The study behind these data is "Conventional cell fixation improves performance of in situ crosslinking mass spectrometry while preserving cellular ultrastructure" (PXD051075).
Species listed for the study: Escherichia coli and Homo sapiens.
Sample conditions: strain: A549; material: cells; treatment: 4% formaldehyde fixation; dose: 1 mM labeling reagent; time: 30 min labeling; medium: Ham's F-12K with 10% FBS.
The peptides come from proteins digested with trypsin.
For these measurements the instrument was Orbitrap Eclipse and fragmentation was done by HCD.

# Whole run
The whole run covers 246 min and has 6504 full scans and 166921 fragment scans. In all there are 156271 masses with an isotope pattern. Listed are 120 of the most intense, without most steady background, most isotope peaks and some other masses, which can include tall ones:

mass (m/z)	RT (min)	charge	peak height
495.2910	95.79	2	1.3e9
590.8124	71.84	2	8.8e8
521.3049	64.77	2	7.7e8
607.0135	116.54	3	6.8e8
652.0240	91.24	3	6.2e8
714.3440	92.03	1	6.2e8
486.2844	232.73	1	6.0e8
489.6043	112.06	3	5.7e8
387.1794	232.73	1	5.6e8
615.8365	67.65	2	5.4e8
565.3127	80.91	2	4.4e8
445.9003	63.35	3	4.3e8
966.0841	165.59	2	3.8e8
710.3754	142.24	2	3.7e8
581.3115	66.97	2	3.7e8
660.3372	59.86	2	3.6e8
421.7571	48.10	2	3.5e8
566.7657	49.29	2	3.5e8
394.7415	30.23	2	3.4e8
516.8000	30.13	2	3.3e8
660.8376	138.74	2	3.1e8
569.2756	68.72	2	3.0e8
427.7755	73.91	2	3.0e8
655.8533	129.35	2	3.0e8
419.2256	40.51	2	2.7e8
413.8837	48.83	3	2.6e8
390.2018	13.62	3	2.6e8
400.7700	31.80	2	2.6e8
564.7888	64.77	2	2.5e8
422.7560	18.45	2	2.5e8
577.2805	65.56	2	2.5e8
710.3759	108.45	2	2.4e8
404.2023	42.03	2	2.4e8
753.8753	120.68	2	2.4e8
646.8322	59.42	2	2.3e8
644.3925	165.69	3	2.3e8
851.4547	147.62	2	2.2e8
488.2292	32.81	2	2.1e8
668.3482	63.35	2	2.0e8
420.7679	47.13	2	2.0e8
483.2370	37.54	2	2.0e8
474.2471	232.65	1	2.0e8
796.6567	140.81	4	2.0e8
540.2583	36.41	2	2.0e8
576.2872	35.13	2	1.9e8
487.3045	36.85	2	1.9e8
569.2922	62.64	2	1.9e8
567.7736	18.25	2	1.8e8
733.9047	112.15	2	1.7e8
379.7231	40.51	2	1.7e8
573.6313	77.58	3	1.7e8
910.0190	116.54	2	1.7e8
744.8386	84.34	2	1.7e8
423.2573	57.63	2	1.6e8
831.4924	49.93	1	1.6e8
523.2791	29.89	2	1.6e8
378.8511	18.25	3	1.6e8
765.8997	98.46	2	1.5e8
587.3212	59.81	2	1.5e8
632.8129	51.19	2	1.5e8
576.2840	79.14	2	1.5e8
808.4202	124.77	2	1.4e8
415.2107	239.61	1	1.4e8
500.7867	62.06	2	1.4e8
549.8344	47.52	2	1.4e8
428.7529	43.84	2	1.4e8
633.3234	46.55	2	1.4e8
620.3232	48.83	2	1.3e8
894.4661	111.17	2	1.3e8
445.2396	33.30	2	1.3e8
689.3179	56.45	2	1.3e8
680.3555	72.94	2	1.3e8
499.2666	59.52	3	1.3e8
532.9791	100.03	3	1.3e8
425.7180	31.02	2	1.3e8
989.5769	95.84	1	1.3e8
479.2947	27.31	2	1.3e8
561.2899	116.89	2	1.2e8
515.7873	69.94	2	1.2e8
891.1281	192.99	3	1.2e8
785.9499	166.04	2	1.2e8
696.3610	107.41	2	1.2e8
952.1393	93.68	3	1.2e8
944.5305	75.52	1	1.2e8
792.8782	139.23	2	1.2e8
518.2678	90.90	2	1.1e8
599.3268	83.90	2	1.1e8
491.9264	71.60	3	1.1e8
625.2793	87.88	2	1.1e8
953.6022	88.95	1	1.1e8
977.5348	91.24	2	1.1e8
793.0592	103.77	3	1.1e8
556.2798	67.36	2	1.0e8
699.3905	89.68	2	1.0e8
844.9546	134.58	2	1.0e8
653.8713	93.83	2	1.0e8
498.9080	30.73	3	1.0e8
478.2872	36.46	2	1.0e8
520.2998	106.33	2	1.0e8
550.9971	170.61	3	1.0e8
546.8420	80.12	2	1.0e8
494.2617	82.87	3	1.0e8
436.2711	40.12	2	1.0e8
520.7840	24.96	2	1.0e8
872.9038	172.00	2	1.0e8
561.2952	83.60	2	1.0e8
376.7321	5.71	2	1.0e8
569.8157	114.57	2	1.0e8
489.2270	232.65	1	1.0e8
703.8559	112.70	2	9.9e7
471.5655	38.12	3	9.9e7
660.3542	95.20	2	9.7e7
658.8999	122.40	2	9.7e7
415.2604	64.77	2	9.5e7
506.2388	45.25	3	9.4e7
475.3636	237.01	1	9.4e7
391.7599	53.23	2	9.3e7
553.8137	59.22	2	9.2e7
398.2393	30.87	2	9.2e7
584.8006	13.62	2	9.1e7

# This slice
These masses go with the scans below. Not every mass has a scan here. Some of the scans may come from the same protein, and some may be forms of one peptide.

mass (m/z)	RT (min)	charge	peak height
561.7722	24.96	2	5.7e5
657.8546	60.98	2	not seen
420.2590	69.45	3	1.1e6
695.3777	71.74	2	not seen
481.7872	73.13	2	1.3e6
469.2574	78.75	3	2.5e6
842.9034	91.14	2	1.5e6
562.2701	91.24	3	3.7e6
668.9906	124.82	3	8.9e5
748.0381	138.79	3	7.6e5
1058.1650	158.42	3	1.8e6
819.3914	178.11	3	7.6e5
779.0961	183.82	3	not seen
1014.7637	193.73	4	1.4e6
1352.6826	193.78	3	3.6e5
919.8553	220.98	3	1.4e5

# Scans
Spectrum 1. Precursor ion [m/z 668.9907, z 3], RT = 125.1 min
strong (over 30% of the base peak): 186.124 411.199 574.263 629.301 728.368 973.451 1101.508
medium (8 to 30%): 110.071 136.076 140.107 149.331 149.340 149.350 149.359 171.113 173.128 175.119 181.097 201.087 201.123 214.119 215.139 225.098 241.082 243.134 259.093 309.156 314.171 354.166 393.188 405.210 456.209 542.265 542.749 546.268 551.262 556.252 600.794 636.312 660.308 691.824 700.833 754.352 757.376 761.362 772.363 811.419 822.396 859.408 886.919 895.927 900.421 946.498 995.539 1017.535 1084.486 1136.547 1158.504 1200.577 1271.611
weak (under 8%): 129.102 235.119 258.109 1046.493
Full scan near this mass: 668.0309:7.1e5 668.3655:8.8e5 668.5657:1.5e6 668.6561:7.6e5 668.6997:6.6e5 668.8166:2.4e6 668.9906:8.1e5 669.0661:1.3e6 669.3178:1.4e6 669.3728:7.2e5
Peak identities: a2 186.124; Imm-H 110.071; Imm-Y 136.076; y15-H2O^2 886.919; y8 1017.535; y7 946.498; y14-H2O^2 822.396; b2 214.119; y15^2 895.927; y1-H2O 129.102
Possible identities:
- NVESGEEELASK(prop)LDHYK picked at isotope +1 - 0.35
- anything else - 0.65
Protein: Serine/threonine-protein phosphatase PGAM5, mitochondrial (PGAM5, Q96HS1), if the peptide is right

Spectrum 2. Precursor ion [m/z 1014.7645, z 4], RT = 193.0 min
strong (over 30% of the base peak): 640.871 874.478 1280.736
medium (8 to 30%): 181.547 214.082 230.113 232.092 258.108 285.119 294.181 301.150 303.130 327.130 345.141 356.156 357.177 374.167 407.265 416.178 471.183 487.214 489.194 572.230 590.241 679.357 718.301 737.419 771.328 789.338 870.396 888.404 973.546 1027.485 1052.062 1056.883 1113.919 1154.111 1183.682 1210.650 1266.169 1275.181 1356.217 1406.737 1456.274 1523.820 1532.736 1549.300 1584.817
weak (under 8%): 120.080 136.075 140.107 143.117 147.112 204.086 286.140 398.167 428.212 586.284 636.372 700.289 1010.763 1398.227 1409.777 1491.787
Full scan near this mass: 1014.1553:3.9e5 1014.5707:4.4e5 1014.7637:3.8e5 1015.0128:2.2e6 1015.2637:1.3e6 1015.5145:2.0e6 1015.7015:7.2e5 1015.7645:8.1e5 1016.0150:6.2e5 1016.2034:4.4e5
Peak identities: y12^2 640.871; y12 1280.736; y8 874.478; y11 1183.682; y25^2 1406.737; b4-H2O 285.119; int. AAD 258.108; int. ELN 357.177; int. ADTQ 416.178; b3-H2O 214.082; int. TQ 230.113; b9 789.338; y21^2 1154.111; y7 737.419; b5-H2O 356.156; y29^2 1584.817; b3 232.092; b5 374.167; b9-H2O 771.328; y2 294.181; int. DTQ 345.141; b6 489.194; int. TQA 301.150; y24^2 1356.217; y22^2 1210.650; b6-H2O 471.183; y9 973.546; y23-NH3^2 1266.169; b4 303.130; y29^3 1056.883; b7-H2O 572.230; b8 718.301; y19^2 1052.062; y26^2 1456.274; y28^2 1549.300; y14 1523.820; int. DTQ-H2O 327.130; b7 590.241; b10 888.404; y3 407.265; b10-H2O 870.396; y13 1409.777; int. VAD 286.140; y25-NH3^2 1398.227; Imm-Y 136.075; b8-H2O 700.289; Imm-F 120.080; y6 636.372; y1 147.112; y27^2 1491.787
Possible identities:
- SGSAADTQAVADAVTYQLGFHSIELNEPPLVHTAASLFK - 0.99
Protein: Proteasome subunit beta type-6 (PSMB6, P28072)

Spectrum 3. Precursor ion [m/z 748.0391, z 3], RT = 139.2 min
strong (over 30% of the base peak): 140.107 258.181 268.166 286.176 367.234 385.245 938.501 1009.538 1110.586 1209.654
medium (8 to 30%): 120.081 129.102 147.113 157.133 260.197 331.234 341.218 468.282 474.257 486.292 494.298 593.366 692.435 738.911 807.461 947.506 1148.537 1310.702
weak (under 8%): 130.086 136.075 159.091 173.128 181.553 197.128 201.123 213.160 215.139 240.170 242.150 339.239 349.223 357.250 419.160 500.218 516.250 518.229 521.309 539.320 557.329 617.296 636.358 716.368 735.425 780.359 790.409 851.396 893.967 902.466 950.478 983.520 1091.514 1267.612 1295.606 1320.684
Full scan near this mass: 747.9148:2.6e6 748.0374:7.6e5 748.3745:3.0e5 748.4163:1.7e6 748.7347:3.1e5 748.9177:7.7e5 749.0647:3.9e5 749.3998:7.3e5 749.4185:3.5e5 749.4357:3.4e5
Peak identities: y9 947.506; Imm-F 120.081; y9^2 474.257; b9 1148.537; Imm-Y 136.075; y6 636.358; b10 1295.606; y7 735.425; a10 1267.612; Imm-W 159.091; b8 1091.514; b6 790.409
Possible identities:
- YDRLEIWDGFPDVGPHIGR - 0.90
Protein: Neuropilin-1 (NRP1, O14786)

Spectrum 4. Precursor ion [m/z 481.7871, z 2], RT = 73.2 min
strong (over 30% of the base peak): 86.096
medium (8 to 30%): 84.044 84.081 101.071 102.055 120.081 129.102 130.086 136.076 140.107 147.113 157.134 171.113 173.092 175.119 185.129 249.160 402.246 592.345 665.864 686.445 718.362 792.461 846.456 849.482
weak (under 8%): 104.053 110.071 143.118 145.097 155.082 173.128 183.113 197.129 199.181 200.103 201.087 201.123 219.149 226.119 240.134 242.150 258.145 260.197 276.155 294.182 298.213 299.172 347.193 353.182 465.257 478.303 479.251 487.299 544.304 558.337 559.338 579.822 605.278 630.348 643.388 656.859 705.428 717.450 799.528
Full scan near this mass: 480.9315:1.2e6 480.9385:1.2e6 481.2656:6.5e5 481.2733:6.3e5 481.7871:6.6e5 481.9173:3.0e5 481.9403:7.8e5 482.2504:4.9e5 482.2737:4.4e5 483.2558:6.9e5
Peak identities: Imm-L/I 86.096; y1-H2O 129.102; Imm-K-NH3 84.081; y7 849.482; y1 147.113; Imm-F 120.081; y4 592.345; y1-NH3 130.086; b2 171.113; y6 792.461; b3 258.145; b3-H2O 240.134; a2 143.118; y5 705.428; y3 478.303; y2 294.182
Possible identities:
- LGSLNK(prop)FK - 0.90
Protein: Probable ATP-dependent RNA helicase DDX47 (DDX47, Q9H0S4)

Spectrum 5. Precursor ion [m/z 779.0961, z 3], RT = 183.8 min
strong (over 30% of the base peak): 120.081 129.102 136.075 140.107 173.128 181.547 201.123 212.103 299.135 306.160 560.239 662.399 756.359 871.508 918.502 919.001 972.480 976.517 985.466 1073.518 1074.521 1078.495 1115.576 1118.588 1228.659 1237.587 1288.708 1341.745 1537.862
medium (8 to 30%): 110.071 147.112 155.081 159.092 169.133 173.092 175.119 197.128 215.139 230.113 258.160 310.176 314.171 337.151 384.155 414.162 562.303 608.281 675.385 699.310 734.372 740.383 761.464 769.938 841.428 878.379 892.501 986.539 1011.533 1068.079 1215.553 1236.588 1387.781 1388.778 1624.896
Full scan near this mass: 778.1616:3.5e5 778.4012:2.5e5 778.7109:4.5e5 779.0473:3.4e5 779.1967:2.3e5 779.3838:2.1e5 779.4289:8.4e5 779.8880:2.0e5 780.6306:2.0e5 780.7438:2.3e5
Peak identities: y11 1288.708; b2 201.123; a2 173.128; Imm-F 120.081; y6 662.399; y18^2 1068.079; y7 761.464; y17^2 1011.533; y1 175.119; y12 isotope 1388.778; y12 1387.781; y8 892.501
Possible identities:
- TVITEEFKVPDK(prop)MVGFIIGR - 0.35
- anything else - 0.65
Protein: Far upstream element-binding protein 3 (FUBP3, Q96I24), if the peptide is right

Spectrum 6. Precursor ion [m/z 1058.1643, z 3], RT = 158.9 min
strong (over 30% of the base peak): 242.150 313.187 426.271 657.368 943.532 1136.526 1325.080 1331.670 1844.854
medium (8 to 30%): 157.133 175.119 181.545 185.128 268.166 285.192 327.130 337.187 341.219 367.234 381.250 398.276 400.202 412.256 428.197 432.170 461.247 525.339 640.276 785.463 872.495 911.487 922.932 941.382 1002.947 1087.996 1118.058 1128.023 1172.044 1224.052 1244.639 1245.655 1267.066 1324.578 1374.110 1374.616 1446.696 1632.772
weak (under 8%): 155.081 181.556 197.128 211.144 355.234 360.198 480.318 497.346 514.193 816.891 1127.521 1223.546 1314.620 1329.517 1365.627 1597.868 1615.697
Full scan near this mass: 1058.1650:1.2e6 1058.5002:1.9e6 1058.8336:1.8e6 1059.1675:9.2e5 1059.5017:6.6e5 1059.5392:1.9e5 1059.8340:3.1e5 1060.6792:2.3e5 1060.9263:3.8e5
Peak identities: y20^2 1118.058; y1-H2O 185.128; b24-H2O^2 1267.066; b4-H2O 327.130
Possible identities:
- GDATVSYEDPPTAKAAVEWFDGKDFQGSK(prop) - 0.35
- HQRTHAGPPTPPC(cam)PTC(cam)GFRC(cam)C(cam)TPRPAR - 0.10
- GDATVSYEDPPTAK(prop)AAVEWFDGKDFQGSK - 0.05
- anything else - 0.50
Protein: RNA-binding protein EWS (EWSR1, Q01844), if the peptide is right

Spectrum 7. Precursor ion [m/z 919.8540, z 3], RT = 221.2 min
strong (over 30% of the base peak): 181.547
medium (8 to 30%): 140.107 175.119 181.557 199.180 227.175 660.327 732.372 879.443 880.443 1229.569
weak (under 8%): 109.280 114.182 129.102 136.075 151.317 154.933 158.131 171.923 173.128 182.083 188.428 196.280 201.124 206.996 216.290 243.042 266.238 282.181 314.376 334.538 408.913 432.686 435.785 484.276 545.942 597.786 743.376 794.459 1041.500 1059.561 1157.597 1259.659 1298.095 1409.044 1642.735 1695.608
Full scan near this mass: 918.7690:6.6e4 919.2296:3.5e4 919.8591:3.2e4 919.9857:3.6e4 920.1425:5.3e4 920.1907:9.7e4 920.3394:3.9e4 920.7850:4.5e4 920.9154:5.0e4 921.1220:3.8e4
Peak identities: y6 732.372; y1 175.119; a2 173.128; b2 201.124
Possible identities:
- SLSLPILRPAGTGPPALERVDAQSRR - 0.50
- anything else - 0.50
Protein: Pleckstrin homology domain-containing family G member 5 (PLEKHG5, O94827), if the peptide is right

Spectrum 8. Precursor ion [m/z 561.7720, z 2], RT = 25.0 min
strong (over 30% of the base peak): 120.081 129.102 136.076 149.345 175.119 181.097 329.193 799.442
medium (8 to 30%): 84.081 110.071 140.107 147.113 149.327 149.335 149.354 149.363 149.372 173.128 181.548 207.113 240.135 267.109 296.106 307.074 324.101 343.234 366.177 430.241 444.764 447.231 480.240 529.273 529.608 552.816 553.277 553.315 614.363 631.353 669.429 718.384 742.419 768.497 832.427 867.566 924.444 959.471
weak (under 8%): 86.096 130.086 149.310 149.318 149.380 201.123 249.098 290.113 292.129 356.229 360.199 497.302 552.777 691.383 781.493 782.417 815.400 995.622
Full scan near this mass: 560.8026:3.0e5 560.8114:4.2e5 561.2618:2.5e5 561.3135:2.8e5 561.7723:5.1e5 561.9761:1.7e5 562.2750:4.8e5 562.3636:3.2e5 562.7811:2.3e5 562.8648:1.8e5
Peak identities: y7 799.442; Imm-Y 136.076; y3 329.193; y1 175.119; y4 430.241; b2 324.101; y5 614.363; y8 959.471; y8^2 480.240; y6 742.419; y4-NH3^2 207.113; a2 296.106; y7-NH3 782.417
Possible identities:
- YC(cam)GQK(prop)TPGR - 0.90
Protein: Neuropilin-1 (NRP1, O14786)

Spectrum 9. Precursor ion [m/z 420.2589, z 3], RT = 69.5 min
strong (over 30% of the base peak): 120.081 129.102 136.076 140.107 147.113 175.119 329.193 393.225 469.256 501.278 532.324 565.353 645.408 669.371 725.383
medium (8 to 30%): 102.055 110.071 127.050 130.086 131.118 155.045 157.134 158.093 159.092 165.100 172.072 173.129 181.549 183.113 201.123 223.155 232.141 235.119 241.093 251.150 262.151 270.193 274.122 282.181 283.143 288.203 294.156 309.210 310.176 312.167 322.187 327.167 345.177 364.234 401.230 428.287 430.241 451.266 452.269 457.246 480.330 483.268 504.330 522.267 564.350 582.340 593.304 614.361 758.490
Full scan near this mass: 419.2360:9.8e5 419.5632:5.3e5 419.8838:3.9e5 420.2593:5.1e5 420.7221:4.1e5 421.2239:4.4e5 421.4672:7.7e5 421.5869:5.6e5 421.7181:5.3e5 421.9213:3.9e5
Peak identities: y1 175.119; y3 329.193; y5 501.278; b4 532.324; b5 645.408; y4 430.241; y6 614.361; Imm-H 110.071; int. ATPG 327.167; y3-NH3 312.167; a4 504.330; b2 282.181; y5-H2O 483.268; y3^2 165.100; a1 157.134; b6 758.490; y1-NH3 158.093; int. HII 364.234; b3-H2O 401.230; y2 232.141
Possible identities:
- K(prop)PHIIIATPGR - 0.80
- anything else - 0.20
Protein: Probable ATP-dependent RNA helicase DDX47 (DDX47, Q9H0S4), if the peptide is right

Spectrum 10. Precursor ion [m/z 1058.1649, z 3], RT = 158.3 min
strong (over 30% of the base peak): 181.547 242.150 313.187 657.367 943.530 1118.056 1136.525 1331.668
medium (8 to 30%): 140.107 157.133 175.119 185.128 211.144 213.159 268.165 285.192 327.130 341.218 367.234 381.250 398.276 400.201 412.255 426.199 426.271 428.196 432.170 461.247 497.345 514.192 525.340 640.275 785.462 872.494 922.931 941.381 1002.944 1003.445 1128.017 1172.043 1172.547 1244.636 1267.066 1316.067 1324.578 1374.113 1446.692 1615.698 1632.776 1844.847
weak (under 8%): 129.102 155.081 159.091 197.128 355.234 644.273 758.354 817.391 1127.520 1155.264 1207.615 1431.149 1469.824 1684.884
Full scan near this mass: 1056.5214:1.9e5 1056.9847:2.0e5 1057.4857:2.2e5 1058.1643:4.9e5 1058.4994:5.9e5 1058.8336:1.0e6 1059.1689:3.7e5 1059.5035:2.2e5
Peak identities: y20^2 1118.056; b24-H2O^2 1267.066; y1-H2O 185.128; b4-H2O 327.130; b5-H2O 426.199; Imm-W 159.091
Possible identities:
- GDATVSYEDPPTAKAAVEWFDGKDFQGSK(prop) - 0.35
- anything else - 0.65
Protein: RNA-binding protein EWS (EWSR1, Q01844), if the peptide is right

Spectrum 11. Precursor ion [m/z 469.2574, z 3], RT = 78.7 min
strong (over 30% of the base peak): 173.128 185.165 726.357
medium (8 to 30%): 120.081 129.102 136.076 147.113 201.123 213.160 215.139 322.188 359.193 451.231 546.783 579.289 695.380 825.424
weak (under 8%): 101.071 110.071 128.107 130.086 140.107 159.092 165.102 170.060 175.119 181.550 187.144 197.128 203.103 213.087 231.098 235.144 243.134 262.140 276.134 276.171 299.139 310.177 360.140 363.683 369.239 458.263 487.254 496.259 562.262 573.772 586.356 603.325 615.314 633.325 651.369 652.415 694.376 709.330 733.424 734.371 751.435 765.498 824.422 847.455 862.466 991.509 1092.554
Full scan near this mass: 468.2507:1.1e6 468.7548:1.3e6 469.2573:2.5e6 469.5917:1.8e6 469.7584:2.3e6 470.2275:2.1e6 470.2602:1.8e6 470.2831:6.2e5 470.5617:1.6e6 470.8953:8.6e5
Peak identities: a2 173.128; y3 359.193; Imm-F 120.081; y1-H2O 129.102; b2 201.123; y9^2 546.783; y1 147.113; y10^2 603.325; y8 991.509; y7 862.466; y9 1092.554; y4 458.263; y6 733.424; y1-NH3 130.086; int. TEE 360.140; y8-H2O^2 487.254; y2 262.140; y5 586.356; y8^2 496.259
Possible identities:
- TVITEEFKVPDK - 0.99
Protein: Far upstream element-binding protein 3 (FUBP3, Q96I24)
Likely co-fragmented peptide: IVFQEFR/2 at m/z 469.76, with y1 175.119; b2 213.160; y2 322.188; y3 451.231; y4 579.289; y5 726.357; y6 825.424

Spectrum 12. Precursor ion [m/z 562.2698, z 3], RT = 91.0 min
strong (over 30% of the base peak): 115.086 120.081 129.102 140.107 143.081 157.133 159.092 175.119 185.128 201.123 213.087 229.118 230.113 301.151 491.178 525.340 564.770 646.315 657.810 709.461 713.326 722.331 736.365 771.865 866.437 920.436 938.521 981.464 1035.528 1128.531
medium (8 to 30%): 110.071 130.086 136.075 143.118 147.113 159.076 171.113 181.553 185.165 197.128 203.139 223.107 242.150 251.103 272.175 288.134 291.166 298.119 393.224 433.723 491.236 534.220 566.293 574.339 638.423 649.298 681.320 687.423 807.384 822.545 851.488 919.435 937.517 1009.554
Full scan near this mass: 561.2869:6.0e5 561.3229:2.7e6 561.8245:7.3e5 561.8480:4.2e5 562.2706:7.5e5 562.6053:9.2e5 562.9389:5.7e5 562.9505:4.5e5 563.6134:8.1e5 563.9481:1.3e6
Peak identities: y11^2 657.810; y12^2 722.331; y13^2 771.865; y9 981.464; Imm-F 120.081; y10 1128.531; int. DGK 301.151; Imm-W 159.092; y10^2 564.770; y12-H2O^2 713.326; y1-H2O 129.102; a2 115.086; b2 143.081; y8 866.437; b3 242.150; y1 147.113; y6 681.320; y5 566.293; y11-NH3^2 649.298; y3 291.166; y9^2 491.236; y8^2 433.723; y14^2 807.384; y1-NH3 130.086
Possible identities:
- AAVEWFDGKDFQGSK - 0.99
Protein: RNA-binding protein EWS (EWSR1, Q01844)

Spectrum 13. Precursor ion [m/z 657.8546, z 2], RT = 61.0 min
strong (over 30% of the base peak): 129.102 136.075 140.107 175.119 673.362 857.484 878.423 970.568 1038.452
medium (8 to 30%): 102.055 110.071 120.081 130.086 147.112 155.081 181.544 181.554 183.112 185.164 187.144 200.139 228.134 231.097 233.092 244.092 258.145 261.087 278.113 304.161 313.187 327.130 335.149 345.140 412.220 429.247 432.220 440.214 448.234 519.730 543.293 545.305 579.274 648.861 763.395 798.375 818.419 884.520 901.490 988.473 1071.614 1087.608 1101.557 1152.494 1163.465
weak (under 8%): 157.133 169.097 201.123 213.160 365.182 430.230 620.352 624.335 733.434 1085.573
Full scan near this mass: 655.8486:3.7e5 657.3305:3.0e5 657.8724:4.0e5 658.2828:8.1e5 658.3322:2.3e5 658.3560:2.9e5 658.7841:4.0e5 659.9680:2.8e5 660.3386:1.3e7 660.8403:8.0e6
Peak identities: y6 857.484; y5 673.362; y1 175.119; y7 970.568; y3 432.220; y4 545.305; b4-H2O 327.130; b4 345.140; y8 1071.614; y2 304.161; y6^2 429.247; b5-H2O 440.214; Imm-E 102.055; b3 244.092; b6-H2O 624.335
Possible identities:
- GGETIK(prop)QLQER - 0.90
Protein: Far upstream element-binding protein 3 (FUBP3, Q96I24) (or a close relative)

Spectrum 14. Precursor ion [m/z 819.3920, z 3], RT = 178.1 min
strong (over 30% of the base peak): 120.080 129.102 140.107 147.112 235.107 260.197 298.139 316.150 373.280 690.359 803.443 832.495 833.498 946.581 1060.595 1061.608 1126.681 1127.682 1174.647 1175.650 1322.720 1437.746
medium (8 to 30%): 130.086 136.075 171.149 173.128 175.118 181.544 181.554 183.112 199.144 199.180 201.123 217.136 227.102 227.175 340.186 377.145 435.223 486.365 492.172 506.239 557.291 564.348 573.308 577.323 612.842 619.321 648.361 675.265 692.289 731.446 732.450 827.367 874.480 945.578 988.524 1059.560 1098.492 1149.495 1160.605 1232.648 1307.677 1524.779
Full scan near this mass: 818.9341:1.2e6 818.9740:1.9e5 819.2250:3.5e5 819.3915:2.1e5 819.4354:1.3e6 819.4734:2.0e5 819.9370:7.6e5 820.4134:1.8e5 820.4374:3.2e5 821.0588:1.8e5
Peak identities: Imm-F 120.080; y6 690.359; y7 803.443; y9 988.524; y10 1059.560; y4 506.239; y1 175.118; y5 619.321; y8 874.480; y11 1160.605; b14^2 827.367; b9 1149.495; y12 1307.677
Possible identities:
- GM(ox)TK(prop)EEC(cam)LQFTANALALAMER - 0.90
Protein: Proteasome subunit beta type-6 (PSMB6, P28072)

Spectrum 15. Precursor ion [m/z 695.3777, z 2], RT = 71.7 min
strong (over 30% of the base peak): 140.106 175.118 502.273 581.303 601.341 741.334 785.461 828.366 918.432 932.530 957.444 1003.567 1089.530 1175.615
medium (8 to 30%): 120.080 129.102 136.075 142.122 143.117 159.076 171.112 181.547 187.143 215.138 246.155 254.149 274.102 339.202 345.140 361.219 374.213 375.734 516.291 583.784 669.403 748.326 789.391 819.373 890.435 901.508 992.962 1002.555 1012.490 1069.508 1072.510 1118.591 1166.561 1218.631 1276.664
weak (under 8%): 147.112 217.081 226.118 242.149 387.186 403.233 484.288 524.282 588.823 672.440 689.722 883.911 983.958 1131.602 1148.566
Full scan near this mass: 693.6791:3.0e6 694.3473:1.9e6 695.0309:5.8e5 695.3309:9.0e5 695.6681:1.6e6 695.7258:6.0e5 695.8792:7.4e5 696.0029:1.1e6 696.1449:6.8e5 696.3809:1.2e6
Peak identities: y10 1175.615; y5 601.341; y6 785.461; y7 932.530; y4 502.273; y1 175.118; y8 1003.567; a2 187.143; b2 215.138; y3 374.213; y9 1118.591; y11 1276.664; int. TGDA 345.140; int. TGD 274.102; Imm-F 120.080; y2 246.155; b3-H2O 254.149; b4 387.186; int. AFK(prop) 403.233
Possible identities:
- ITGDAFK(prop)VQQAR - 0.90
Protein: Far upstream element-binding protein 3 (FUBP3, Q96I24)

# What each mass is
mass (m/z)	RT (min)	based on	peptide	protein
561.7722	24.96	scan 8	YC(cam)GQK(prop)TPGR	NRP1
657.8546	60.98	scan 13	GGETIK(prop)QLQER	FUBP3 (or a close relative)
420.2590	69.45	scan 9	K(prop)PHIIIATPGR (uncertain)	DDX47, if the peptide is right
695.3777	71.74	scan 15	ITGDAFK(prop)VQQAR	FUBP3
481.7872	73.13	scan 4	LGSLNK(prop)FK	DDX47
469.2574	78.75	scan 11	TVITEEFKVPDK	FUBP3
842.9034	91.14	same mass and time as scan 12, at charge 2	AAVEWFDGKDFQGSK	EWSR1
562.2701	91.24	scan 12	AAVEWFDGKDFQGSK	EWSR1
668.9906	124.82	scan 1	NVESGEEELASK(prop)LDHYK picked at isotope +1 (only a guess)	PGAM5, if the peptide is right
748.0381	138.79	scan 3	YDRLEIWDGFPDVGPHIGR	NRP1
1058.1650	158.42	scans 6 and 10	GDATVSYEDPPTAKAAVEWFDGKDFQGSK(prop) (only a guess)	EWSR1, if the peptide is right
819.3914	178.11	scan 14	GM(ox)TK(prop)EEC(cam)LQFTANALALAMER	PSMB6
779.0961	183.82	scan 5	TVITEEFKVPDK(prop)MVGFIIGR (only a guess)	FUBP3, if the peptide is right
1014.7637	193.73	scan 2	SGSAADTQAVADAVTYQLGFHSIELNEPPLVHTAASLFK	PSMB6
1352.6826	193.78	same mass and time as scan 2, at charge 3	SGSAADTQAVADAVTYQLGFHSIELNEPPLVHTAASLFK	PSMB6
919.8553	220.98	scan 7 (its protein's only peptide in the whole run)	SLSLPILRPAGTGPPALERVDAQSRR (only a guess)	PLEKHG5, if the peptide is right (rests on one peptide)

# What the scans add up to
- Scans 2 and 14: 2 peptides of Proteasome subunit beta type-6 (PSMB6, P28072). These scans cover residues 80-118 and 180-200 of its 239 residues.
- Scans 3 and 8: 2 peptides of Neuropilin-1 (NRP1, O14786). These scans cover residues 208-235 of its 923 residues.
- Scans 11, 13 and 15: 3 peptides of Far upstream element-binding protein 3 (FUBP3, Q96I24). These scans cover residues 76-87, 181-191 and 214-225 of its 572 residues. 1 of the peptides could also come from a close relative. Scan 5 may belong here too.